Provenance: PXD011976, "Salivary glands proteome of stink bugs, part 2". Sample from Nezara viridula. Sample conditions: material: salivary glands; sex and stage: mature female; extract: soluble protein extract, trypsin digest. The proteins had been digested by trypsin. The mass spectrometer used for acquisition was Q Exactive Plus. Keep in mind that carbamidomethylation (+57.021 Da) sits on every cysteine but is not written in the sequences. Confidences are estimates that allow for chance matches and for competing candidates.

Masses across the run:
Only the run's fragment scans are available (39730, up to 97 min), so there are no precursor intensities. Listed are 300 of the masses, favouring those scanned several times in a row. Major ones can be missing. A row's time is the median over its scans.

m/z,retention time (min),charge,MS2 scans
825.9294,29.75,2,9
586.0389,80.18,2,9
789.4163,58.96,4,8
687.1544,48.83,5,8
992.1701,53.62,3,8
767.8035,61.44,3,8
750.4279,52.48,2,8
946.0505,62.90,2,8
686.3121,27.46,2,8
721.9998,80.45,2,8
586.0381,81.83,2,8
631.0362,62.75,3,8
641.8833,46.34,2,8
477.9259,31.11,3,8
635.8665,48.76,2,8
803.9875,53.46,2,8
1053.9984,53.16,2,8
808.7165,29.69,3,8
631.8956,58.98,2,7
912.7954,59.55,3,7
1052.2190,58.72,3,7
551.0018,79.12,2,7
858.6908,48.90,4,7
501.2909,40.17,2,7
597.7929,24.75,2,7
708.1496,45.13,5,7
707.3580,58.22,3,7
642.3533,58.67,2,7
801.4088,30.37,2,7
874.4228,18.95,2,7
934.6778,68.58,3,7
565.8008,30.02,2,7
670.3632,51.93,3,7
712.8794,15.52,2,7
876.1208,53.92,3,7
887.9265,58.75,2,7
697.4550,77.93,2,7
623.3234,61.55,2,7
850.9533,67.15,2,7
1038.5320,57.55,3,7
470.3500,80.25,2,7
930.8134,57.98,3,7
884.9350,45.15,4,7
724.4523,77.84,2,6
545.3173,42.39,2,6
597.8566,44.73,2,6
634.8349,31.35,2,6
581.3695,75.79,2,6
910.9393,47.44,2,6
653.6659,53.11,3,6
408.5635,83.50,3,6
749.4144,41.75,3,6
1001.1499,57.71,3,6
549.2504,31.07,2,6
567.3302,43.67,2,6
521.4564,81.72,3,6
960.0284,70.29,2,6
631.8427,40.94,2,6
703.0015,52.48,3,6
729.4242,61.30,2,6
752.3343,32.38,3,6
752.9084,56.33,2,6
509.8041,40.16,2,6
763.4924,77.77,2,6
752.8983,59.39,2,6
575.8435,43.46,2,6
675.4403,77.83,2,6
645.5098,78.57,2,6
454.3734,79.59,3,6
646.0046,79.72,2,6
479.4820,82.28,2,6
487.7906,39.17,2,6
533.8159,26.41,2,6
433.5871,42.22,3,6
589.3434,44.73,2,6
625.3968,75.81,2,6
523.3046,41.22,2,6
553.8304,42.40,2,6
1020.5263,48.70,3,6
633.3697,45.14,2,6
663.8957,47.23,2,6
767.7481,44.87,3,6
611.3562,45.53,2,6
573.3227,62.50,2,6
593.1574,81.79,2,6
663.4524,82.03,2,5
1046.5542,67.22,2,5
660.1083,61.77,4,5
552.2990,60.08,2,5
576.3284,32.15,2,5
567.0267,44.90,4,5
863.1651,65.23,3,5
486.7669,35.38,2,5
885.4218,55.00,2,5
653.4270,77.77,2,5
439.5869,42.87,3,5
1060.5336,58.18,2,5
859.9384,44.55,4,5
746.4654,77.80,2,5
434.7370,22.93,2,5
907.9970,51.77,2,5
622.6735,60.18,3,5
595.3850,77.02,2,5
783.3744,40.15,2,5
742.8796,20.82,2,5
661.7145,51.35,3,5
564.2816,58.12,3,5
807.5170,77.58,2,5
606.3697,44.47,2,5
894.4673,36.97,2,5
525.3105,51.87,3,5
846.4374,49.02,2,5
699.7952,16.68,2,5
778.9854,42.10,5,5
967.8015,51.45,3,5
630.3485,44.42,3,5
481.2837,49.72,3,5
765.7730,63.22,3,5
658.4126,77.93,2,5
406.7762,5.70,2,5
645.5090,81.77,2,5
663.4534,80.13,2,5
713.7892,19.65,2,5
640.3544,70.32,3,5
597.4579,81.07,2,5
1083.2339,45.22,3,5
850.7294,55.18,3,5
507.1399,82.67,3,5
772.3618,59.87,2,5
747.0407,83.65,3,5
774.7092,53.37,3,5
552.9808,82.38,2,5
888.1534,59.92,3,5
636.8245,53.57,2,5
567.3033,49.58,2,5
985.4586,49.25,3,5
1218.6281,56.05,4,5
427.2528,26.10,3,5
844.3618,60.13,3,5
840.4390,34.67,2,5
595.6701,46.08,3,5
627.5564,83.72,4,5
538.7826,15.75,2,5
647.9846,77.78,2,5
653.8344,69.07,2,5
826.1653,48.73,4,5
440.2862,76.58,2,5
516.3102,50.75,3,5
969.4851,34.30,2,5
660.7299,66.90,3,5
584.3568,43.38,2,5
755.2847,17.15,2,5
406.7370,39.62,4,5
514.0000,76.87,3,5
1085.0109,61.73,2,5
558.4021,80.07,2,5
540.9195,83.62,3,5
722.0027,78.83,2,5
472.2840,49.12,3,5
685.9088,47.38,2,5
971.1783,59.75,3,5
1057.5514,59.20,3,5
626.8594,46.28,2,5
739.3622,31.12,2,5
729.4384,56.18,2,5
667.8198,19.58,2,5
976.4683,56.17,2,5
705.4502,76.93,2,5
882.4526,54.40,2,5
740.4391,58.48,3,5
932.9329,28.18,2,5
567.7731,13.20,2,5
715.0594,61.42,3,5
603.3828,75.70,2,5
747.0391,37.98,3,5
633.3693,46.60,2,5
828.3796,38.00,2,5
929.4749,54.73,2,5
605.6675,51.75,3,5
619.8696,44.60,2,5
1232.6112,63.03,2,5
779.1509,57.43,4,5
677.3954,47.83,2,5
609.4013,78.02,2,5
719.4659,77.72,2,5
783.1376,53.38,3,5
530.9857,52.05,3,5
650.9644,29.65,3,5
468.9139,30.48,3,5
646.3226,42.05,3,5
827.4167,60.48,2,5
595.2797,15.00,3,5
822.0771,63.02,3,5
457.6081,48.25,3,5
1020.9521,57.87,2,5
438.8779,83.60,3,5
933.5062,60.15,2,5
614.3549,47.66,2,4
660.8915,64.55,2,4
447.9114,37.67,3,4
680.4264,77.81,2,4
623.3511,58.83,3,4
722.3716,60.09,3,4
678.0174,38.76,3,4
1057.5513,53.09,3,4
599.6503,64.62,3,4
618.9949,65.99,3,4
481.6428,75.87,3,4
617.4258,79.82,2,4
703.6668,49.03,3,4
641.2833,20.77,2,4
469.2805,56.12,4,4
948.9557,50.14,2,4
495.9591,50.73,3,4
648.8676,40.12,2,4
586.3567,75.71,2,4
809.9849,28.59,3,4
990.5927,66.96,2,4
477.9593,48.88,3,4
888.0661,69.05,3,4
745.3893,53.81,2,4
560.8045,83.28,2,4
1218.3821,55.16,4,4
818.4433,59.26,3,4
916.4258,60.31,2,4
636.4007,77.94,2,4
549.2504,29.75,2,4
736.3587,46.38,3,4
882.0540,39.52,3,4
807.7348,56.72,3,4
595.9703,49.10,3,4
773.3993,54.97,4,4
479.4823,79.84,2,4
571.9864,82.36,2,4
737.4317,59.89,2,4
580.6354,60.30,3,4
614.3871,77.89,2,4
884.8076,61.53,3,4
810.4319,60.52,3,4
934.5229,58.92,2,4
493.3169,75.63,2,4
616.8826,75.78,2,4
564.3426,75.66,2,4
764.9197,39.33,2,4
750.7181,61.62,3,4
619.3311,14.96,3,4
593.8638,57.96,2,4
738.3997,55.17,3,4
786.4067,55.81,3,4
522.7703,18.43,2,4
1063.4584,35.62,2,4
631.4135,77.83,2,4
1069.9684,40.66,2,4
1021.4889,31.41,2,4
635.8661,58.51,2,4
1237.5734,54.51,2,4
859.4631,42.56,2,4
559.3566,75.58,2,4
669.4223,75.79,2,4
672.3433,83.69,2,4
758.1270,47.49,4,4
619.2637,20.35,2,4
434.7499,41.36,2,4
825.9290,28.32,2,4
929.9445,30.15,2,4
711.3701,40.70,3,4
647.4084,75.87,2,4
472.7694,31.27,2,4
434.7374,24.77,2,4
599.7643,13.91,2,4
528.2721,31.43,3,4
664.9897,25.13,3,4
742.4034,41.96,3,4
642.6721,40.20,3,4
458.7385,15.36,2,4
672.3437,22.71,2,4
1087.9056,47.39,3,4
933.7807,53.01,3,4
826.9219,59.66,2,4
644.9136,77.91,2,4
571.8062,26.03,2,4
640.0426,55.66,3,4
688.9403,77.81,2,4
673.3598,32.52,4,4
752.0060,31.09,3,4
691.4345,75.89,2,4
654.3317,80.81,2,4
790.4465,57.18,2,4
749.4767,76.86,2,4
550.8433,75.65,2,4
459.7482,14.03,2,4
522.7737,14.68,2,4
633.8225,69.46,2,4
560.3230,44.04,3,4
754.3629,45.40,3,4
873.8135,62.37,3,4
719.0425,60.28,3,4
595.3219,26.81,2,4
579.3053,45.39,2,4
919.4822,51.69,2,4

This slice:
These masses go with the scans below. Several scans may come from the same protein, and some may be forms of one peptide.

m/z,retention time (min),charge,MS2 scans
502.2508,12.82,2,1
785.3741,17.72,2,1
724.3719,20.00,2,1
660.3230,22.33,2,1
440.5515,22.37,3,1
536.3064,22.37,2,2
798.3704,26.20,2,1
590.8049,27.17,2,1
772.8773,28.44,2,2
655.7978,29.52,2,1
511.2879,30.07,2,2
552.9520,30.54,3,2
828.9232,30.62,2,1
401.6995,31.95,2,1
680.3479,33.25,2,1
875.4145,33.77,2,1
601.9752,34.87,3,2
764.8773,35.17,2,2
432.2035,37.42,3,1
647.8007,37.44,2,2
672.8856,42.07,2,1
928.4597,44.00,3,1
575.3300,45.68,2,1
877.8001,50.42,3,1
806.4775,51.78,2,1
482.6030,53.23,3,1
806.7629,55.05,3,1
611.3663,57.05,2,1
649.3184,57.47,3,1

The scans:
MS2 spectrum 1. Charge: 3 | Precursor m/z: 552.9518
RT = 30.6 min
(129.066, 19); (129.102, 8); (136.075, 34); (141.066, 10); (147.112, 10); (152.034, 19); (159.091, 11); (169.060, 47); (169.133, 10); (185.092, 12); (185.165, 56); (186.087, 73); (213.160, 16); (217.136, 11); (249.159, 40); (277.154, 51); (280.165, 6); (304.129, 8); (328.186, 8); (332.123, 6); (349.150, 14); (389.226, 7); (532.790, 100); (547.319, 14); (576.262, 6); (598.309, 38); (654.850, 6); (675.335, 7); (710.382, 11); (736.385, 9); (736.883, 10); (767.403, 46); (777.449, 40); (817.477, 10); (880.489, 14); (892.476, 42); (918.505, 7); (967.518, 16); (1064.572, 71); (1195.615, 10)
Top hit: GQYLMPSIGYGTNKK (high, 99%)
Protein: 60S ribosomal protein L32 (NEZAVI_LOCUS2693, A0A9P0E7W0)
Assignments: 147.112 is y1, 547.319 is y5, 710.382 is y6, 767.403 is y7, 880.489 is y8, 967.518 is y9, 1064.572 is y10, 532.790 is y10^2+, 1195.615 is y11, 598.309 is y11^2+, 654.850 is y12^2+, 736.385 is y13^2+, 186.087 is b2, 349.150 is b3, 129.102 is y1-18, 169.060 is b2-17, 332.123 is b3-17, 185.092 is int PS, 249.159 is int YL-28, 277.154 is int YL, 136.075 is imm. Y, 736.883 is y13^2+ iso1

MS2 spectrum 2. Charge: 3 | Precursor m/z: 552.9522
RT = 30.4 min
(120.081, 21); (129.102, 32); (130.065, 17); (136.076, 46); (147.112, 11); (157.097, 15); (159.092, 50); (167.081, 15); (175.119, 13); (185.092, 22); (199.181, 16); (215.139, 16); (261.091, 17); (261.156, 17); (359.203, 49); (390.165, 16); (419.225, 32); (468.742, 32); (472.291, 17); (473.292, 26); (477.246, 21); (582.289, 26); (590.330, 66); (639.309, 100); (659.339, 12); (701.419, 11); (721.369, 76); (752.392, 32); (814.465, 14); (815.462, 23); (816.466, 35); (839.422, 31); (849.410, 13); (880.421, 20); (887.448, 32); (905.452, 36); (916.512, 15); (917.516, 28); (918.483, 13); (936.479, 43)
Top hit: KGQYLMPSIGYGTNK (high, 99%)
Protein: 60S ribosomal protein L32 (NEZAVI_LOCUS2693, A0A9P0E7W0)
Assignments: 147.112 is y1, 261.156 is y2, 419.225 is y4, 582.289 is y5, 639.309 is y6, 752.392 is y7, 839.422 is y8, 936.479 is y9, 468.742 is y9^2+, 477.246 is b4, 590.330 is b5, 721.369 is b6, 905.452 is b8, 129.102 is y1-18, 887.448 is b8-18, 157.097 is int PS-28, 167.081 is int PS-18, 185.092 is int PS, 136.076 is imm. Y

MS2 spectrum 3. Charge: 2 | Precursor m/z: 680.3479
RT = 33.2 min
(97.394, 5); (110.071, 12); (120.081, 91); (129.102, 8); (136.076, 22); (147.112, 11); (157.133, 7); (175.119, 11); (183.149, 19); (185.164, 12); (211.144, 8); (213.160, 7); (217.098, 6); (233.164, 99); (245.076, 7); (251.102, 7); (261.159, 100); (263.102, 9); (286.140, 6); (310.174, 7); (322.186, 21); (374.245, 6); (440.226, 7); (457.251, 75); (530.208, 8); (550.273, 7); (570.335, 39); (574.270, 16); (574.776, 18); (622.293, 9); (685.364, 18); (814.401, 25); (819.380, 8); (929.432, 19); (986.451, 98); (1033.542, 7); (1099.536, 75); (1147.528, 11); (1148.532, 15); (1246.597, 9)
Top hit: IFLGDEDLPANR (high, 99%)
Protein: 6-phosphogluconolactonase (NEZAVI_LOCUS2909, A0A9P0E700)
Assignments: 175.119 is y1, 457.251 is y4, 570.335 is y5, 685.364 is y6, 814.401 is y7, 929.432 is y8, 986.451 is y9, 1099.536 is y10, 550.273 is y10^2+, 1246.597 is y11, 261.159 is b2, 374.245 is b3, 440.226 is y4-17, 233.164 is a2, 183.149 is int LP-28, 211.144 is int LP, 245.076 is int DE, 286.140 is int LGD, 120.081 is imm. F

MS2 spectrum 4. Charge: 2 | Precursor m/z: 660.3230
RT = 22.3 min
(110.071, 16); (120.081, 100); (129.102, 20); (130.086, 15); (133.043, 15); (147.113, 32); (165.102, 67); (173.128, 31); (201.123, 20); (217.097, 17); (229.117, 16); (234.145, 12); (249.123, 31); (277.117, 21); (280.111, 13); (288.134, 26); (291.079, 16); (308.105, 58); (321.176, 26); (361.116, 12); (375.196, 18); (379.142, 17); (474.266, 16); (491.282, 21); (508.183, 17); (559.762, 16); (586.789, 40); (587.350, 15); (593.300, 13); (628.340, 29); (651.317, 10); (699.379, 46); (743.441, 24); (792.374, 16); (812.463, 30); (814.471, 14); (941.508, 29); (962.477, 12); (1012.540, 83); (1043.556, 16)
Top hit: FCAEIAHAVSSK (high, 99%)
Protein: 60S ribosomal protein L32 (NEZAVI_LOCUS2693, A0A9P0E7W0)
Assignments: 147.113 is y1, 234.145 is y2, 321.176 is y3, 491.282 is y5, 628.340 is y6, 699.379 is y7, 812.463 is y8, 941.508 is y9, 1012.540 is y10, 586.789 is y11^2+, 308.105 is b2, 379.142 is b3, 508.183 is b4, 129.102 is y1-18, 130.086 is y1-17, 280.111 is a2, 651.317 is precursor-18^2+, 361.116 is int CAE, 110.071 is imm. H, 120.081 is imm. F, 133.043 is imm. C(cam)

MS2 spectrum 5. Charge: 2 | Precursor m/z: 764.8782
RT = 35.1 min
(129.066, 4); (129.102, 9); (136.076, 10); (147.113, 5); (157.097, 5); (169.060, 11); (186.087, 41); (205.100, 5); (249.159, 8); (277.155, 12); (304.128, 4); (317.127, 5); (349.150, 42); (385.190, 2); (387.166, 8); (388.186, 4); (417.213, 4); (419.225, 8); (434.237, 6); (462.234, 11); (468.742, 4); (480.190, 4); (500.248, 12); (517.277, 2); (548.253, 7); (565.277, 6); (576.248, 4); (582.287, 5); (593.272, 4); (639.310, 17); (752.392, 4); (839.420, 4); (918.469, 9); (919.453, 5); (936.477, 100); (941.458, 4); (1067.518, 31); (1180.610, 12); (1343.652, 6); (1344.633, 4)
Against scan 1, the neutral mass is about 128.09 Da lighter. The peaks in common include scan 1's b2, b3 and y1. Shifted by that mass: scan 1's y5 to 419.225 (y4 here), y6 to 582.287 (y5 here), y7 to 639.310 (y6 here), y8 to 752.392 (y7 here), y9 to 839.420 (y8 here).
Top hit: GQYLMPSIGYGTNK (high, 99%)
Protein: 60S ribosomal protein L32 (NEZAVI_LOCUS2693, A0A9P0E7W0)
Assignments: 147.113 is y1, 419.225 is y4, 582.287 is y5, 639.310 is y6, 752.392 is y7, 839.420 is y8, 936.477 is y9, 468.742 is y9^2+, 1067.518 is y10, 1180.610 is y11, 1343.652 is y12, 186.087 is b2, 349.150 is b3, 462.234 is b4, 593.272 is b5, 129.102 is y1-18, 918.469 is y9-18, 919.453 is y9-17, 169.060 is b2-17, 576.248 is b5-17, 434.237 is a4, 565.277 is a5, 249.159 is int YL-28, 277.155 is int YL, 136.076 is imm. Y

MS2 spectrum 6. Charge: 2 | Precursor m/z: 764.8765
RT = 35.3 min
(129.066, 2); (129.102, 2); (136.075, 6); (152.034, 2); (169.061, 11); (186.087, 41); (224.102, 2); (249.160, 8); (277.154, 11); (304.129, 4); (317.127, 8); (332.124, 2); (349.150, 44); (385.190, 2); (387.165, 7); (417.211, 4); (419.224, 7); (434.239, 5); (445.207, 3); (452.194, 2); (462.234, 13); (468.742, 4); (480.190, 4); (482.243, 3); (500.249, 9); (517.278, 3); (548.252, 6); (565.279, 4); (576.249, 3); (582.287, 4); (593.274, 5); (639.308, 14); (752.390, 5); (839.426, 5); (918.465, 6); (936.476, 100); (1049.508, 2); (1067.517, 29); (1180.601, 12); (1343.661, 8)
Same precursor as scan 5 and at about the same time. The peaks in common include scan 5's y6, y7, y8, y9, y9^2+, y10, y11 and y12.
Top hit: GQYLMPSIGYGTNK (high, 99%)
Protein: 60S ribosomal protein L32 (NEZAVI_LOCUS2693, A0A9P0E7W0)
Assignments: 419.224 is y4, 582.287 is y5, 639.308 is y6, 752.390 is y7, 839.426 is y8, 936.476 is y9, 468.742 is y9^2+, 1067.517 is y10, 1180.601 is y11, 1343.661 is y12, 186.087 is b2, 349.150 is b3, 462.234 is b4, 593.274 is b5, 129.102 is y1-18, 918.465 is y9-18, 1049.508 is y10-18, 169.061 is b2-17, 332.124 is b3-17, 445.207 is b4-17, 576.249 is b5-17, 434.239 is a4, 565.279 is a5, 249.160 is int YL-28, 277.154 is int YL, 136.075 is imm. Y

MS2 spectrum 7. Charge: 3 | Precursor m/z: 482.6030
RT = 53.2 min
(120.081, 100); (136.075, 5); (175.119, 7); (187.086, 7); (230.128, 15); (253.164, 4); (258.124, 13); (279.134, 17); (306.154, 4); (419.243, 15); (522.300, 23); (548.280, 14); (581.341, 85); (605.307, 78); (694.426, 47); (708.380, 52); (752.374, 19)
Top hit: LRPVDIFGELMR (high, 99%)
Protein: Nuclear pore complex protein Nup155 (NEZAVI_LOCUS9334, A0A9P0HD03)
Assignments: 175.119 is y1, 419.243 is y3, 548.280 is y4, 605.307 is y5, 752.374 is y6, 581.341 is b5, 694.426 is b6, 253.164 is b2-17, 120.081 is imm. F

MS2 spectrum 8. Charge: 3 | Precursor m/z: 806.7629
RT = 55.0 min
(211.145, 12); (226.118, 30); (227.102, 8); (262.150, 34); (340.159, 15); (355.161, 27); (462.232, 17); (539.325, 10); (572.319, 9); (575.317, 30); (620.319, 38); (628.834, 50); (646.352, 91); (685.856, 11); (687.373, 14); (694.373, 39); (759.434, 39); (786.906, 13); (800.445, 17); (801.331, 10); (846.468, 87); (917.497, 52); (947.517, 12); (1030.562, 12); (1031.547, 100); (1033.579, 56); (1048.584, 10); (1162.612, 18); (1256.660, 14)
Top hit: LPLTEFVFTNPQNASIAIAESR (high, 99%)
Protein: Nuclear pore complex protein Nup155 (NEZAVI_LOCUS9334, A0A9P0HD03)
Assignments: 262.150 is y2, 462.232 is y4, 575.317 is y5, 646.352 is y6, 759.434 is y7, 846.468 is y8, 917.497 is y9, 1031.547 is y10, 1256.660 is y12, 628.834 is y12^2+, 685.856 is y13^2+, 211.145 is b2, 800.445 is b7, 947.517 is b8, 1048.584 is b9, 1162.612 is b10, 620.319 is y12-17^2+, 1030.562 is b9-18, 226.118 is int PQ, 340.159 is int NPQ, 687.373 is int PLTEFV

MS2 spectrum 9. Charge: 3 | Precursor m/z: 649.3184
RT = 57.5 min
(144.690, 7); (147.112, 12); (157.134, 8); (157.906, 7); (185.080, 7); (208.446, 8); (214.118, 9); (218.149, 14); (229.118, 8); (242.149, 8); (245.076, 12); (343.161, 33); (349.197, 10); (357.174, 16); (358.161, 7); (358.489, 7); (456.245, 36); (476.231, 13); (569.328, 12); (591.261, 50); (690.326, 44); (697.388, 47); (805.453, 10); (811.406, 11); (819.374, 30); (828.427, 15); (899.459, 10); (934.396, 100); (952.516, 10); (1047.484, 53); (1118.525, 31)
Top hit: VNEILQMALDEVDEEAK (high, 99%)
Protein: Nuclear pore complex protein Nup155 (NEZAVI_LOCUS9334, A0A9P0HD03)
Assignments: 147.112 is y1, 218.149 is y2, 476.231 is y4, 591.261 is y5, 690.326 is y6, 819.374 is y7, 934.396 is y8, 1047.484 is y9, 1118.525 is y10, 214.118 is b2, 343.161 is b3, 456.245 is b4, 569.328 is b5, 697.388 is b6, 828.427 is b7, 899.459 is b8, 811.406 is b7-17, 229.118 is int LD, 242.149 is int LQ, 245.076 is int DE, 357.174 is int NEI, 358.161 is int LDE

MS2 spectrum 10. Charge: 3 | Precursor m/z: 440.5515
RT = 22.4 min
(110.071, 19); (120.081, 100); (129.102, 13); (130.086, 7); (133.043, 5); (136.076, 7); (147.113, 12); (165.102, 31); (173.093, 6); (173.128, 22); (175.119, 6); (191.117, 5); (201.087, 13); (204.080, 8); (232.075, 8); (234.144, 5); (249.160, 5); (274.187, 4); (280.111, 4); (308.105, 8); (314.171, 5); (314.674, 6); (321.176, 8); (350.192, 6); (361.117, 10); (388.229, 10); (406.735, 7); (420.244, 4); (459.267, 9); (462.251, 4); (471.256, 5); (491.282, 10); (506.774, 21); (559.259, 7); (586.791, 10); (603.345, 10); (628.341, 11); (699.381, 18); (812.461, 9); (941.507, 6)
Same neutral mass as scan 4, in a different charge state and at about the same time. The peaks in common include scan 4's y2, y3, y5, y6, y7, y8, y9 and y11^2+.
Top hit: FCAEIAHAVSSK (high, 99%)
Protein: 60S ribosomal protein L32 (NEZAVI_LOCUS2693, A0A9P0E7W0)
Assignments: 147.113 is y1, 234.144 is y2, 321.176 is y3, 420.244 is y4, 491.282 is y5, 628.341 is y6, 314.674 is y6^2+, 699.381 is y7, 350.192 is y7^2+, 812.461 is y8, 406.735 is y8^2+, 941.507 is y9, 471.256 is y9^2+, 506.774 is y10^2+, 586.791 is y11^2+, 308.105 is b2, 129.102 is y1-18, 130.086 is y1-17, 462.251 is y9-18^2+, 280.111 is a2, 173.093 is int AE-28, 201.087 is int AE, 204.080 is int CA-28, 232.075 is int CA, 314.171 is int AEI, 361.117 is int CAE, 110.071 is imm. H, 120.081 is imm. F, 133.043 is imm. C(cam)

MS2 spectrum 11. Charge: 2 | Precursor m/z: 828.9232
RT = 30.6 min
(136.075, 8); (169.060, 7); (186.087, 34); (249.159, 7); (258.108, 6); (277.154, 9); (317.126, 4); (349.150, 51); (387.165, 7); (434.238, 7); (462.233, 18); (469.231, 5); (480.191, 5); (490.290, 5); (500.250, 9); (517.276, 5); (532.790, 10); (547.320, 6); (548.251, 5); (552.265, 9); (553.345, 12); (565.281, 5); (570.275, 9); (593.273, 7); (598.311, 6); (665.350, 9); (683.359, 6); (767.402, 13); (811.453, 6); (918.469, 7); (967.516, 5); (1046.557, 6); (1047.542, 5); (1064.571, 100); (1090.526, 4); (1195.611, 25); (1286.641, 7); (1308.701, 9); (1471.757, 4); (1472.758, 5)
The same neutral mass as scan 1, at another charge and at about the same time. Shared peaks include scan 1's b3, y5, y7, y9, y10, y10^2+, y11 and y11^2+.
Top hit: GQYLMPSIGYGTNKK (high, 99%)
Protein: 60S ribosomal protein L32 (NEZAVI_LOCUS2693, A0A9P0E7W0)
Assignments: 547.320 is y5, 767.402 is y7, 967.516 is y9, 1064.571 is y10, 532.790 is y10^2+, 1195.611 is y11, 598.311 is y11^2+, 1308.701 is y12, 1471.757 is y13, 186.087 is b2, 349.150 is b3, 462.233 is b4, 593.273 is b5, 1046.557 is y10-18, 1047.542 is y10-17, 169.060 is b2-17, 434.238 is a4, 565.281 is a5, 249.159 is int YL-28, 277.154 is int YL, 136.075 is imm. Y, 1472.758 is y13 iso1

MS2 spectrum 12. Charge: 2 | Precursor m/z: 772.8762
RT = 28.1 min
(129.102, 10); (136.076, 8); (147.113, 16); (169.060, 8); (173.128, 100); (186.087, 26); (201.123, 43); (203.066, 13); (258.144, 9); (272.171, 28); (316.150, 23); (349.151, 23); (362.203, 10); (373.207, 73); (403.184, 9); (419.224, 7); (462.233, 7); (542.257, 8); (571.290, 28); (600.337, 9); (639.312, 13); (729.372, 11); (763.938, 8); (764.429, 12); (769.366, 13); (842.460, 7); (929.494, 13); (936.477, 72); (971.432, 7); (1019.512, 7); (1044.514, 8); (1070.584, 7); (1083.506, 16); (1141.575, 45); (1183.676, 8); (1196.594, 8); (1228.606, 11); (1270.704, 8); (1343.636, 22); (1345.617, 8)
Relative to scan 5, the neutral mass is about 16.00 Da heavier. Shared peaks include that scan's b2, b3, b4, y1, y4, y6 and y9. Moved by the same mass: scan 5's y10 to 1083.506, y11 to 1196.594.
Top hit: GQYLM[Oxidation]PSIGYGTNK (high, 99%)
Protein: 60S ribosomal protein L32 (NEZAVI_LOCUS2693, A0A9P0E7W0)
Assignments: 147.113 is y1, 362.203 is y3, 419.224 is y4, 639.312 is y6, 936.477 is y9, 1083.506 is y10, 542.257 is y10^2+, 1196.594 is y11, 186.087 is b2, 349.151 is b3, 462.233 is b4, 129.102 is y1-18, 1019.512 is y10-64, 169.060 is b2-17, 258.144 is int SIG, 136.076 is imm. Y

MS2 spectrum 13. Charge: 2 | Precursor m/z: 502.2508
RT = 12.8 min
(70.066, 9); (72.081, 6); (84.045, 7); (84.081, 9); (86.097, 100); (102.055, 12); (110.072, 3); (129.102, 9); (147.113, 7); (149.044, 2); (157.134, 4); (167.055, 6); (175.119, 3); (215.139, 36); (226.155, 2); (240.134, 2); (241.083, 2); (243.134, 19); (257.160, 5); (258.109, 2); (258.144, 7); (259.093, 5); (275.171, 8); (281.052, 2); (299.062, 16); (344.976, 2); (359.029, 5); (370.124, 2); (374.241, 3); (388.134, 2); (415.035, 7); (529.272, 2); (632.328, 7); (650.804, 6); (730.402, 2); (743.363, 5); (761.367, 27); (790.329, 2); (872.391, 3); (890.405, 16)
Top hit: IEEEEVQK (high, 99%)
Protein: RNA-binding protein 25 (NEZAVI_LOCUS2733, A0A9P0GXV1)
Assignments: 147.113 is y1, 275.171 is y2, 374.241 is y3, 632.328 is y5, 761.367 is y6, 890.405 is y7, 243.134 is b2, 129.102 is y1-18, 257.160 is y2-18, 258.144 is y2-17, 743.363 is y6-18, 872.391 is y7-18, 215.139 is a2, 241.083 is int EE-18, 259.093 is int EE, 370.124 is int EEE-18, 388.134 is int EEE, 72.081 is imm. V, 84.045 is imm. E-18, 84.081 is imm. K-17, 86.097 is imm. L/I, 102.055 is imm. E

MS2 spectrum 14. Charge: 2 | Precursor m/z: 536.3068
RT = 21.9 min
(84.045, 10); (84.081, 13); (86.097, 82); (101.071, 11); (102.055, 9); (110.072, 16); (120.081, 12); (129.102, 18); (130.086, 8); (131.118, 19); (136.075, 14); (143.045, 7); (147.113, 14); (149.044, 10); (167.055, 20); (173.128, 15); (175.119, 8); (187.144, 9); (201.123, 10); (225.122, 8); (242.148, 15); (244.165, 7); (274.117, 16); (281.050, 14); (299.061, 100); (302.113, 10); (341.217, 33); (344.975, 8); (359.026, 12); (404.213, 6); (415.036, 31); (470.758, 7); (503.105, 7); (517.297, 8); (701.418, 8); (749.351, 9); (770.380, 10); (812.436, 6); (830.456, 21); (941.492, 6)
Top hit: LQEALIQEK (high, 99%)
Protein: Nuclear pore complex protein Nup155 (NEZAVI_LOCUS9334, A0A9P0HD03)
Assignments: 147.113 is y1, 404.213 is y3, 517.297 is y4, 701.418 is y6, 830.456 is y7, 242.148 is b2, 129.102 is y1-18, 130.086 is y1-17, 941.492 is y8-17, 470.758 is y8-18^2+, 225.122 is b2-17, 84.045 is imm. E-18, 84.081 is imm. K-17, 86.097 is imm. L/I, 101.071 is imm. Q, 102.055 is imm. E

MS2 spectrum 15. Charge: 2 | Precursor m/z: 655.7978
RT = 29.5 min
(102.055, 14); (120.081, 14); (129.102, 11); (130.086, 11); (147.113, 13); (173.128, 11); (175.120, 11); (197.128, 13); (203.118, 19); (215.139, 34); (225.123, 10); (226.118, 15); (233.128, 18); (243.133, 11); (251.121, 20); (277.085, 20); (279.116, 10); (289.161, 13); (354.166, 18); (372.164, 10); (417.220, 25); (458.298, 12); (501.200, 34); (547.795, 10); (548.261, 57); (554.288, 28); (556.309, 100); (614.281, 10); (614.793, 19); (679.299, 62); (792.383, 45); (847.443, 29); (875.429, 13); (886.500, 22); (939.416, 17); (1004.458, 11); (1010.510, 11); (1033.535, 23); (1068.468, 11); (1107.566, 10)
Top hit: ELEM[Oxidation]LMMQNR (high, 99%)
Protein: 60S ribosomal protein L32 (NEZAVI_LOCUS2693, A0A9P0E7W0)
Assignments: 175.120 is y1, 289.161 is y2, 417.220 is y3, 548.261 is y4, 679.299 is y5, 792.383 is y6, 939.416 is y7, 1068.468 is y8, 243.133 is b2, 1004.458 is y8-64, 225.123 is b2-18, 354.166 is b3-18, 501.200 is b4-18, 614.281 is b5-18, 102.055 is a1, 215.139 is a2, 277.085 is int EM[Oxidation]

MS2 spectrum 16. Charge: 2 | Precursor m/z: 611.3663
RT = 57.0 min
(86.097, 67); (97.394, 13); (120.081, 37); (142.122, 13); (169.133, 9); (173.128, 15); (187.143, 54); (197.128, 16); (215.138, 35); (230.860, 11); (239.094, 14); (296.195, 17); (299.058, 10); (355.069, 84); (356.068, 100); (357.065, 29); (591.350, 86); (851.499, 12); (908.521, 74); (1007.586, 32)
Top hit: LTVGFLPFLSK (fairly high, 90%)
Protein: Endothelin-converting enzyme 1 (NEZAVI_LOCUS6623, A0A9P0MMP2)
Assignments: 591.350 is y5, 851.499 is y7, 908.521 is y8, 1007.586 is y9, 215.138 is b2, 197.128 is b2-18, 296.195 is b3-18, 187.143 is a2, 86.097 is imm. L/I, 120.081 is imm. F

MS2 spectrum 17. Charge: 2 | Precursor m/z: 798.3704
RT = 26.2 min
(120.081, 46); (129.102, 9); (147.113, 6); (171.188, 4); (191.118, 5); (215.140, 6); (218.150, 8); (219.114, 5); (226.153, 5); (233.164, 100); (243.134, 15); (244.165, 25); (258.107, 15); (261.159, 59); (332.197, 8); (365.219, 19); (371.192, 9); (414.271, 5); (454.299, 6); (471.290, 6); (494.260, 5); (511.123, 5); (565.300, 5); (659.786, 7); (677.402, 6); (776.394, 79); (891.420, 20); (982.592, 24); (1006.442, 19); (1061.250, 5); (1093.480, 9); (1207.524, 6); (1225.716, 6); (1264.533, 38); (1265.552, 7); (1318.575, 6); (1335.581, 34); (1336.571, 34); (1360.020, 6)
Top hit: IFAGNSDDPNAEFAK (high, 99%)
Protein: RNA-binding protein 25 (NEZAVI_LOCUS2733, A0A9P0GXV1)
Assignments: 147.113 is y1, 218.150 is y2, 365.219 is y3, 494.260 is y4, 565.300 is y5, 776.394 is y7, 891.420 is y8, 1006.442 is y9, 1093.480 is y10, 1207.524 is y11, 1264.533 is y12, 1335.581 is y13, 261.159 is b2, 332.197 is b3, 129.102 is y1-18, 659.786 is y13-17^2+, 233.164 is a2, 191.118 is int FA-28, 219.114 is int FA, 120.081 is imm. F

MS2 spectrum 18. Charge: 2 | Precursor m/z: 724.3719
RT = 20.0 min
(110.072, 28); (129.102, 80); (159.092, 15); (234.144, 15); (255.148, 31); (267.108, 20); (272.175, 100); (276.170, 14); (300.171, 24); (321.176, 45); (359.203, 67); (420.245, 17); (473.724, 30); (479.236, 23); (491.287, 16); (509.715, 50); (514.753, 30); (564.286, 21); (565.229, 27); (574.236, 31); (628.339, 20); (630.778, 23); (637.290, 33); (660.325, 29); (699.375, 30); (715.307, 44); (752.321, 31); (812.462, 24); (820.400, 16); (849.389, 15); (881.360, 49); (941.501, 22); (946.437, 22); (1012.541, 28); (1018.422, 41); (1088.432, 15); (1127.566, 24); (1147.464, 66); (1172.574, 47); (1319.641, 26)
Compared with scan 10, this peptide measures about 128.10 Da heavier. Recurring here: scan 10's y2, y3, y4, y5, y6, y7, y8 and y9.
Top hit: KFCAEIAHAVSSK (high, 99%)
Protein: 60S ribosomal protein L32 (NEZAVI_LOCUS2693, A0A9P0E7W0)
Assignments: 234.144 is y2, 321.176 is y3, 420.245 is y4, 491.287 is y5, 628.339 is y6, 699.375 is y7, 812.462 is y8, 941.501 is y9, 1012.541 is y10, 1172.574 is y11, 1319.641 is y12, 660.325 is y12^2+, 276.170 is b2, 820.400 is b7, 479.236 is b8^2+, 514.753 is b9^2+, 1127.566 is b10, 564.286 is b10^2+, 129.102 is y1-18, 110.072 is imm. H

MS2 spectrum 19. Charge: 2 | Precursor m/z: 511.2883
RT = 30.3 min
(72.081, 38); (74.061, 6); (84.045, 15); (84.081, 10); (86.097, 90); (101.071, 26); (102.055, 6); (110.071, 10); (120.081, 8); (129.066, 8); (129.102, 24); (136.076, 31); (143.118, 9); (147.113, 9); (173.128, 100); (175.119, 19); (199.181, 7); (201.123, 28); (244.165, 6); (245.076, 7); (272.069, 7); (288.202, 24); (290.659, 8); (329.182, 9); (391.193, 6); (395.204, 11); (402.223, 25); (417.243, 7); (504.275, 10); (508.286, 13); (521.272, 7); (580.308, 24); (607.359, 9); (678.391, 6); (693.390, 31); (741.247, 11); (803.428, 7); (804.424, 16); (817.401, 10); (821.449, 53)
Top hit: TVQLYELR (high, 99%)
Protein: Nuclear pore complex protein Nup155 (NEZAVI_LOCUS9334, A0A9P0HD03)
Assignments: 175.119 is y1, 288.202 is y2, 417.243 is y3, 580.308 is y4, 290.659 is y4^2+, 693.390 is y5, 821.449 is y6, 201.123 is b2, 329.182 is b3, 804.424 is y6-17, 402.223 is y6-18^2+, 74.061 is a1, 173.128 is a2, 72.081 is imm. V, 84.045 is imm. E-18, 86.097 is imm. L/I, 101.071 is imm. Q, 102.055 is imm. E, 136.076 is imm. Y

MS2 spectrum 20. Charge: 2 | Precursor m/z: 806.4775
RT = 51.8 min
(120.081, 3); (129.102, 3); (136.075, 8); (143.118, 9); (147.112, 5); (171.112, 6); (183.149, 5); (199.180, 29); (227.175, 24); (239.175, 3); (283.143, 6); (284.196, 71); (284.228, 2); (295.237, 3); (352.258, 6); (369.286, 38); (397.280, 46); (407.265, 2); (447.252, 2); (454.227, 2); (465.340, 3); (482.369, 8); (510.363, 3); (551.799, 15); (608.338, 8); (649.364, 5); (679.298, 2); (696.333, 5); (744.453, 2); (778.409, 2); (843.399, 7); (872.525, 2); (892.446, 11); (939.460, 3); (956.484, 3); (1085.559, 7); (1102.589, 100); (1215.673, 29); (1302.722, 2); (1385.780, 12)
Top hit: LIGILPINENQFIK (high, 99%)
Protein: 6-phosphogluconolactonase (NEZAVI_LOCUS2909, A0A9P0E700)
Assignments: 147.112 is y1, 407.265 is y3, 649.364 is y5, 778.409 is y6, 892.446 is y7, 1102.589 is y9, 551.799 is y9^2+, 1215.673 is y10, 608.338 is y10^2+, 1385.780 is y12, 227.175 is b2, 284.196 is b3, 397.280 is b4, 510.363 is b5, 129.102 is y1-18, 1085.559 is y9-17, 199.180 is a2, 369.286 is a4, 482.369 is a5, 143.118 is int IG-28, 171.112 is int IG, 454.227 is int PINE, 696.333 is int PINENQ, 120.081 is imm. F

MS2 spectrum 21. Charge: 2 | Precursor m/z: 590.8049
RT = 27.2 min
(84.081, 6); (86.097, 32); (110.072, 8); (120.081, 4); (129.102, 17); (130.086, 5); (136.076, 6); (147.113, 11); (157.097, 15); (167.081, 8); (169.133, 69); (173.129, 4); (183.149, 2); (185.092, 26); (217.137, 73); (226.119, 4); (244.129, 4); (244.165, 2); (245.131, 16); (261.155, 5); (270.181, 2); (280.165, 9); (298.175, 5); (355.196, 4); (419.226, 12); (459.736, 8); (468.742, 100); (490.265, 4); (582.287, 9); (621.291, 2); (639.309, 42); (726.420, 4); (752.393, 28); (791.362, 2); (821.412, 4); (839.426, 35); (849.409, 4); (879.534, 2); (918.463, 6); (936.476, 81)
Against scan 6, the neutral mass is about 348.14 Da lighter. Recurring here: scan 6's y4, y5, y6, y7, y8, y9 and y9^2+. Shifted by that mass: scan 6's b5 to 245.131 (b2 here).
Top hit: LMPSIGYGTNK (high, 99%)
Protein: 60S ribosomal protein L32 (NEZAVI_LOCUS2693, A0A9P0E7W0)
Assignments: 147.113 is y1, 261.155 is y2, 419.226 is y4, 582.287 is y5, 639.309 is y6, 752.393 is y7, 839.426 is y8, 936.476 is y9, 468.742 is y9^2+, 245.131 is b2, 129.102 is y1-18, 130.086 is y1-17, 244.129 is y2-17, 821.412 is y8-18, 918.463 is y9-18, 459.736 is y9-18^2+, 217.137 is a2, 157.097 is int PS-28, 167.081 is int PS-18, 185.092 is int PS, 280.165 is int PSI-18, 298.175 is int PSI, 355.196 is int PSIG, 84.081 is imm. K-17, 86.097 is imm. L/I, 136.076 is imm. Y

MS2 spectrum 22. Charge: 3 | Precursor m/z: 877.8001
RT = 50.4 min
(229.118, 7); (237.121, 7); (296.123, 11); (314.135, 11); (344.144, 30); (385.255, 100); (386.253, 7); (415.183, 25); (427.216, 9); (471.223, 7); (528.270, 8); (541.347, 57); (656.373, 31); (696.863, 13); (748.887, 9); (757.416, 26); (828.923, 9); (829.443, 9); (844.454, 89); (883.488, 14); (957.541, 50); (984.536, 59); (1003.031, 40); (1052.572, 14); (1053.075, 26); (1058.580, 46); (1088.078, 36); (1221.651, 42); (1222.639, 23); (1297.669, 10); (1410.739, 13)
Top hit: KVGDELQLTPDTIYTLSTDGVPIR (fairly high, 90%)
Protein: Nuclear pore complex protein Nup155 (NEZAVI_LOCUS9334, A0A9P0HD03)
Assignments: 385.255 is y3, 541.347 is y5, 656.373 is y6, 757.416 is y7, 844.454 is y8, 957.541 is y9, 1058.580 is y10, 1221.651 is y11, 883.488 is b8, 984.536 is b9, 1297.669 is b12, 1410.739 is b13, 696.863 is b13-18^2+, 828.923 is b15-18^2+, 296.123 is int TPD-18, 314.135 is int TPD, 415.183 is int GDEL, 427.216 is int LTPD

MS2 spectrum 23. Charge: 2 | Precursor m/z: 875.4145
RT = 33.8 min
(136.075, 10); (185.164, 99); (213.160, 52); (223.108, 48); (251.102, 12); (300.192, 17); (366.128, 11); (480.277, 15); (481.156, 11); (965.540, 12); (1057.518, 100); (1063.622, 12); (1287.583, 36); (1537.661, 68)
Top hit: IVSYDDPESTYGLYK (fairly high, 90%)
Protein: 6-phosphogluconolactonase (NEZAVI_LOCUS2909, A0A9P0E700)
Assignments: 480.277 is y4, 1057.518 is y9, 1287.583 is y11, 1537.661 is y13, 213.160 is b2, 300.192 is b3, 185.164 is a2, 223.108 is int SY-28, 251.102 is int SY, 366.128 is int SYD, 481.156 is int SYDD, 136.075 is imm. Y

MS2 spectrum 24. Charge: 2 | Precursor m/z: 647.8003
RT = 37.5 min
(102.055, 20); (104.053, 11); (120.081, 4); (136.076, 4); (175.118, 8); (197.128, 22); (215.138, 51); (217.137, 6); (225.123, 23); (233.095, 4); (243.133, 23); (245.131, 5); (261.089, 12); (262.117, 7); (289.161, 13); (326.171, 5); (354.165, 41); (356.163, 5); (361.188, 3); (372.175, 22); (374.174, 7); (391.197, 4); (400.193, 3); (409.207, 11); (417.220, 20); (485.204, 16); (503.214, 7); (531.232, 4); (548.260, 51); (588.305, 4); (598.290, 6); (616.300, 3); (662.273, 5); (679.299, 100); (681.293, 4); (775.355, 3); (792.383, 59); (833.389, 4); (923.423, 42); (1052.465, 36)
Against scan 15, the neutral mass is about 16.00 Da lighter. The peaks in common include scan 15's b2, y1, y2, y3, y4, y5 and y6. Moved by the same mass: scan 15's y7 to 923.423, y8 to 1052.465.
Top hit: ELEMLMMQNR (high, 99%)
Protein: 60S ribosomal protein L32 (NEZAVI_LOCUS2693, A0A9P0E7W0)
Assignments: 175.118 is y1, 289.161 is y2, 417.220 is y3, 548.260 is y4, 679.299 is y5, 792.383 is y6, 923.423 is y7, 1052.465 is y8, 243.133 is b2, 372.175 is b3, 503.214 is b4, 616.300 is b5, 400.193 is y3-17, 531.232 is y4-17, 662.273 is y5-17, 775.355 is y6-17, 225.123 is b2-18, 354.165 is b3-18, 485.204 is b4-18, 598.290 is b5-18, 102.055 is a1, 215.138 is a2, 588.305 is a5, 217.137 is int ML-28, 233.095 is int EM-28, 245.131 is int ML, 261.089 is int EM, 356.163 is int LEM-18, 374.174 is int LEM, 104.053 is imm. M

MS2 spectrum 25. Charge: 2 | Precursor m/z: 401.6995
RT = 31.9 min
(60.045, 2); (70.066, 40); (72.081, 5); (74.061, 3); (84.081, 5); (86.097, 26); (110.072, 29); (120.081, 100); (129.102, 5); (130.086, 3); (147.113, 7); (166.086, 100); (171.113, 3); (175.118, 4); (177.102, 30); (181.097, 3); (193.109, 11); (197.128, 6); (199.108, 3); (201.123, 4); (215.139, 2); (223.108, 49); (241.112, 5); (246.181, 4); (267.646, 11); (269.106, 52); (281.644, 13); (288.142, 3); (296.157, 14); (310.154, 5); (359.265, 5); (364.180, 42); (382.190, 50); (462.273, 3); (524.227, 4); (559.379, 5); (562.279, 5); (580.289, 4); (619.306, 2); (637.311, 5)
Top hit: HMLPTGF (medium, 80%)
Protein: 60S ribosomal protein L32 (NEZAVI_LOCUS2693, A0A9P0E7W0), if the peptide is right
Assignments: 166.086 is y1, 223.108 is y2, 269.106 is b2, 382.190 is b3, 580.289 is b5, 637.311 is b6, 364.180 is b3-18, 562.279 is b5-18, 281.644 is b5-18^2+, 619.306 is b6-18, 310.154 is b6-18^2+, 241.112 is a2, 171.113 is int PT-28, 181.097 is int PT-18, 199.108 is int PT, 70.066 is imm. P, 74.061 is imm. T, 86.097 is imm. L/I, 110.072 is imm. H, 120.081 is imm. F

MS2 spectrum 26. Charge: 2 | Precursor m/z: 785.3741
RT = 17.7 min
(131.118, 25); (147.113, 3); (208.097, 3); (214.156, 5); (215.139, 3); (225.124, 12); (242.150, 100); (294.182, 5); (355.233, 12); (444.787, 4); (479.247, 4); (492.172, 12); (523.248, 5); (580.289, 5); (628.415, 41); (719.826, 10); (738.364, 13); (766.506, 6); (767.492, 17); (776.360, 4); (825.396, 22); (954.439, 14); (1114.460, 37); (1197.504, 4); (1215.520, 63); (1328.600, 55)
Top hit: LQITCESGTTSSGTK (high, 99%)
Protein: Nuclear pore complex protein Nup155 (NEZAVI_LOCUS9334, A0A9P0HD03)
Assignments: 147.113 is y1, 479.247 is y5, 580.289 is y6, 738.364 is y8, 825.396 is y9, 954.439 is y10, 1114.460 is y11, 1215.520 is y12, 1328.600 is y13, 242.150 is b2, 355.233 is b3, 1197.504 is y12-18, 719.826 is y14-18^2+, 225.124 is b2-17, 214.156 is a2, 215.139 is int IT

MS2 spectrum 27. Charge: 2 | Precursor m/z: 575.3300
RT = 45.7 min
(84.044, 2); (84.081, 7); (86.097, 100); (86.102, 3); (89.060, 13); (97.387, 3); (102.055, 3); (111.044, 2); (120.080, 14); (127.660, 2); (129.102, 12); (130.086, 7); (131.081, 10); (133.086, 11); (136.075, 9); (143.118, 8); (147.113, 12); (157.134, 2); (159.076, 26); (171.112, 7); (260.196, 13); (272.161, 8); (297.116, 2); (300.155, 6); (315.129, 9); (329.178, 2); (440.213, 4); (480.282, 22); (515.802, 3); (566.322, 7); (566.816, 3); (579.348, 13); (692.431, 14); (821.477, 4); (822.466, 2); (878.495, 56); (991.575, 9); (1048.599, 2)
Top hit: TGLGELVGYLK (high, 99%)
Protein: Nuclear pore complex protein Nup155 (NEZAVI_LOCUS9334, A0A9P0HD03)
Assignments: 147.113 is y1, 260.196 is y2, 480.282 is y4, 579.348 is y5, 692.431 is y6, 821.477 is y7, 878.495 is y8, 991.575 is y9, 1048.599 is y10, 159.076 is b2, 272.161 is b3, 329.178 is b4, 129.102 is y1-18, 130.086 is y1-17, 515.802 is y10-18^2+, 440.213 is b5-18, 131.081 is a2, 566.322 is precursor-18^2+, 566.816 is precursor-17^2+, 143.118 is int GL-28, 171.112 is int GL, 300.155 is int LGE, 84.044 is imm. E-18, 84.081 is imm. K-17, 86.097 is imm. L/I, 102.055 is imm. E, 136.075 is imm. Y

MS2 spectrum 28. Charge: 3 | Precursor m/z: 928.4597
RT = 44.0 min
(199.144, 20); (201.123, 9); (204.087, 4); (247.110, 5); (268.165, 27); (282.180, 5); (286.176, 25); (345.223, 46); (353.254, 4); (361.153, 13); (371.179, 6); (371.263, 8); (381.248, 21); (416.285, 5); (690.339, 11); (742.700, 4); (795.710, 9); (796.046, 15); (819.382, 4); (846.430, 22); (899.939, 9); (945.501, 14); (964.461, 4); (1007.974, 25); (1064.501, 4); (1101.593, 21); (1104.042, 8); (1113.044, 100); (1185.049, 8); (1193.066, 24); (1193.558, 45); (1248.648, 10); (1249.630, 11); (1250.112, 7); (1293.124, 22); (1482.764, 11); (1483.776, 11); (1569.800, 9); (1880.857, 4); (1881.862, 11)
Top hit: VVSLCPISENDSPHFGVVGVTEN[Deamidated]GIR (high, 98%)
Protein: Nuclear pore complex protein Nup155 (NEZAVI_LOCUS9334, A0A9P0HD03)
Assignments: 345.223 is y3, 690.339 is y6, 846.430 is y8, 945.501 is y9, 1101.593 is y11, 1248.648 is y12, 1482.764 is y14, 1569.800 is y15, 899.939 is y17^2+, 964.461 is y18^2+, 1007.974 is y19^2+, 1113.044 is y21^2+, 1193.066 is y22^2+, 1293.124 is y24^2+, 199.144 is b2, 286.176 is b3, 1104.042 is y21-18^2+, 268.165 is b3-18, 381.248 is b4-18, 201.123 is int SL, 361.153 is int SLC, 1193.558 is y22^2+ iso1, 1483.776 is y14 iso1

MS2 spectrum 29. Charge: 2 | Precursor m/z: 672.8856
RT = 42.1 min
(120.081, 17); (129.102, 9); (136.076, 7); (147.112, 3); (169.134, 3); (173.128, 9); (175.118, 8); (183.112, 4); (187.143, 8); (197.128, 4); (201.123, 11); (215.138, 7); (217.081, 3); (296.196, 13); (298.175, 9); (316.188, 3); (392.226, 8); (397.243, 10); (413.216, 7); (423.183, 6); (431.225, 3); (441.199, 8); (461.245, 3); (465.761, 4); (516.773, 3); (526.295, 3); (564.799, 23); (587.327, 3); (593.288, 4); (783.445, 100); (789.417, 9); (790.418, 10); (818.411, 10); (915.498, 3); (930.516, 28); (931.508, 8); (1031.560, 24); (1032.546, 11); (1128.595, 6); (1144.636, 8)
Top hit: VTLTFPVINNAR (high, 99%)
Protein: 6-phosphogluconolactonase (NEZAVI_LOCUS2909, A0A9P0E700)
Assignments: 175.118 is y1, 587.327 is y5, 783.445 is y7, 392.226 is y7^2+, 930.516 is y8, 465.761 is y8^2+, 1031.560 is y9, 1144.636 is y10, 201.123 is b2, 183.112 is b2-18, 296.196 is b3-18, 397.243 is b4-18, 173.128 is a2, 169.134 is int PV-28, 187.143 is int TL-28, 197.128 is int PV, 215.138 is int TL, 298.175 is int TLT-18, 316.188 is int TLT, 413.216 is int INNA, 120.081 is imm. F

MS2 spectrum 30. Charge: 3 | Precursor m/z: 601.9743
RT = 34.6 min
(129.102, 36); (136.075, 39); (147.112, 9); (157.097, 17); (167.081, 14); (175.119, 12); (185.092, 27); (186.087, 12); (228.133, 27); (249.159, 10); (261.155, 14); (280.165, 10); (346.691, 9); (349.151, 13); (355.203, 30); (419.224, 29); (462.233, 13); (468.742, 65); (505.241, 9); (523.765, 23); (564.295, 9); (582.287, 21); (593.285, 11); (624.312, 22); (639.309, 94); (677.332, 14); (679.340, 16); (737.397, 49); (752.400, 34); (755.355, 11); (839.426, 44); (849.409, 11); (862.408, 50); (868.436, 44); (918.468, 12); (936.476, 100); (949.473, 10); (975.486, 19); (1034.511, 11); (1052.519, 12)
Against scan 2, this peptide measures about 147.07 Da heavier. The peaks in common include scan 2's y1, y2, y4, y5, y6, y8, y9 and y9^2+. Moved by the same mass: scan 2's b4 to 624.312 (b5 here), b5 to 737.397 (b6 here), b6 to 868.436 (b7 here), b8 to 1052.519 (b9 here).
Top hit: FKGQYLMPSIGYGTNK (high, 99%)
Protein: 60S ribosomal protein L32 (NEZAVI_LOCUS2693, A0A9P0E7W0)
Assignments: 147.112 is y1, 261.155 is y2, 419.224 is y4, 582.287 is y5, 639.309 is y6, 839.426 is y8, 936.476 is y9, 468.742 is y9^2+, 624.312 is b5, 737.397 is b6, 868.436 is b7, 1052.519 is b9, 129.102 is y1-18, 918.468 is y9-18, 1034.511 is b9-18, 157.097 is int PS-28, 167.081 is int PS-18, 185.092 is int PS, 186.087 is int GQ, 349.151 is int GQY, 462.233 is int GQYL, 136.075 is imm. Y

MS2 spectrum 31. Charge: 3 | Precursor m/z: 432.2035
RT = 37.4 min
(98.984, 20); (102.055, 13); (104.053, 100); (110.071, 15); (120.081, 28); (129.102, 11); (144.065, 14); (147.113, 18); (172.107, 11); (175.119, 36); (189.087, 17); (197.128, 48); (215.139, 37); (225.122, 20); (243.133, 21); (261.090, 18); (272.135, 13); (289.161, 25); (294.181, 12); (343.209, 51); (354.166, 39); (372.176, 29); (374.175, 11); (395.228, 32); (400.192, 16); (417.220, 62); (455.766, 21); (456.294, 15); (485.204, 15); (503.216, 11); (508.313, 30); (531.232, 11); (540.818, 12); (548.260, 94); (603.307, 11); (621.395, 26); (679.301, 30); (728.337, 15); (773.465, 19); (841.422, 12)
The same neutral mass as scan 24, in a different charge state and at about the same time. Shared peaks include that scan's b2, b3, b4, y1, y2, y3, y4 and y5.
Top hit: ELEMLMMQNR (high, 99%)
Protein: 60S ribosomal protein L32 (NEZAVI_LOCUS2693, A0A9P0E7W0)
Assignments: 175.119 is y1, 289.161 is y2, 417.220 is y3, 548.260 is y4, 679.301 is y5, 243.133 is b2, 372.176 is b3, 503.216 is b4, 272.135 is y2-17, 400.192 is y3-17, 531.232 is y4-17, 225.122 is b2-18, 354.166 is b3-18, 485.204 is b4-18, 102.055 is a1, 215.139 is a2, 261.090 is int EM, 374.175 is int LEM, 104.053 is imm. M

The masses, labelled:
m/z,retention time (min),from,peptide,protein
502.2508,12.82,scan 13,IEEEEVQK,RNA-binding protein 25 (A0A9P0GXV1)
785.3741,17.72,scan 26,LQITCESGTTSSGTK,Nuclear pore complex protein Nup155 (A0A9P0HD03)
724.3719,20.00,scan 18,KFCAEIAHAVSSK,60S ribosomal protein L32 (A0A9P0E7W0)
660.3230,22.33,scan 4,FCAEIAHAVSSK,60S ribosomal protein L32 (A0A9P0E7W0)
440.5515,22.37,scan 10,FCAEIAHAVSSK,60S ribosomal protein L32 (A0A9P0E7W0)
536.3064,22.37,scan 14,LQEALIQEK,Nuclear pore complex protein Nup155 (A0A9P0HD03)
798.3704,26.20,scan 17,IFAGNSDDPNAEFAK,RNA-binding protein 25 (A0A9P0GXV1)
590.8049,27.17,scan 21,LMPSIGYGTNK,60S ribosomal protein L32 (A0A9P0E7W0)
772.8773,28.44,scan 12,GQYLM[Oxidation]PSIGYGTNK,60S ribosomal protein L32 (A0A9P0E7W0)
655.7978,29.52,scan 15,ELEM[Oxidation]LMMQNR,60S ribosomal protein L32 (A0A9P0E7W0)
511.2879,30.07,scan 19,TVQLYELR,Nuclear pore complex protein Nup155 (A0A9P0HD03)
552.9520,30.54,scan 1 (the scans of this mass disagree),GQYLMPSIGYGTNKK,60S ribosomal protein L32 (A0A9P0E7W0)
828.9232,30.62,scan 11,GQYLMPSIGYGTNKK,60S ribosomal protein L32 (A0A9P0E7W0)
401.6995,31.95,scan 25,HMLPTGF (uncertain),"60S ribosomal protein L32 (A0A9P0E7W0), if the peptide is right"
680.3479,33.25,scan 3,IFLGDEDLPANR,6-phosphogluconolactonase (A0A9P0E700)
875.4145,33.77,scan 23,IVSYDDPESTYGLYK,6-phosphogluconolactonase (A0A9P0E700)
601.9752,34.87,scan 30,FKGQYLMPSIGYGTNK,60S ribosomal protein L32 (A0A9P0E7W0)
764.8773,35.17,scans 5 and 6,GQYLMPSIGYGTNK,60S ribosomal protein L32 (A0A9P0E7W0)
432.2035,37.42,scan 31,ELEMLMMQNR,60S ribosomal protein L32 (A0A9P0E7W0)
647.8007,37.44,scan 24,ELEMLMMQNR,60S ribosomal protein L32 (A0A9P0E7W0)
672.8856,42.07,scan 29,VTLTFPVINNAR,6-phosphogluconolactonase (A0A9P0E700)
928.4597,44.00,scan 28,VVSLCPISENDSPHFGVVGVTEN[Deamidated]GIR,Nuclear pore complex protein Nup155 (A0A9P0HD03)
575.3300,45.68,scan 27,TGLGELVGYLK,Nuclear pore complex protein Nup155 (A0A9P0HD03)
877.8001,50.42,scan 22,KVGDELQLTPDTIYTLSTDGVPIR,Nuclear pore complex protein Nup155 (A0A9P0HD03)
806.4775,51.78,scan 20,LIGILPINENQFIK,6-phosphogluconolactonase (A0A9P0E700)
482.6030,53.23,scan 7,LRPVDIFGELMR,Nuclear pore complex protein Nup155 (A0A9P0HD03)
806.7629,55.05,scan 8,LPLTEFVFTNPQNASIAIAESR,Nuclear pore complex protein Nup155 (A0A9P0HD03)
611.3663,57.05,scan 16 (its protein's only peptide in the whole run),LTVGFLPFLSK,Endothelin-converting enzyme 1 (A0A9P0MMP2) (rests on one peptide)
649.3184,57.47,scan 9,VNEILQMALDEVDEEAK,Nuclear pore complex protein Nup155 (A0A9P0HD03)

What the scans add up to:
- Scans 1, 2, 4, 5, 6, 10, 11, 12, 15, 18, 21, 24, 30 and 31: 8 peptides of 60S ribosomal protein L32 (NEZAVI_LOCUS2693, A0A9P0E7W0). These scans cover residues 48-64 and 83-105 of its 134 residues. Scan 25 may belong here too.
- Scans 3, 20, 23 and 29: 4 peptides of 6-phosphogluconolactonase (NEZAVI_LOCUS2909, A0A9P0E700). These scans cover residues 72-86, 89-102, 175-186 and 204-215 of its 239 residues.
- Scans 7, 8, 9, 14, 19, 22, 26, 27 and 28: 9 peptides of Nuclear pore complex protein Nup155 (NEZAVI_LOCUS9334, A0A9P0HD03). These scans cover residues 48-62, 192-215, 347-372, 446-467, 507-518, 678-685, 720-728, 830-846 and 1308-1318 of its 1327 residues.
- Scans 13 and 17: 2 peptides of RNA-binding protein 25 (NEZAVI_LOCUS2733, A0A9P0GXV1). These scans cover residues 538-552 and 587-594 of its 833 residues.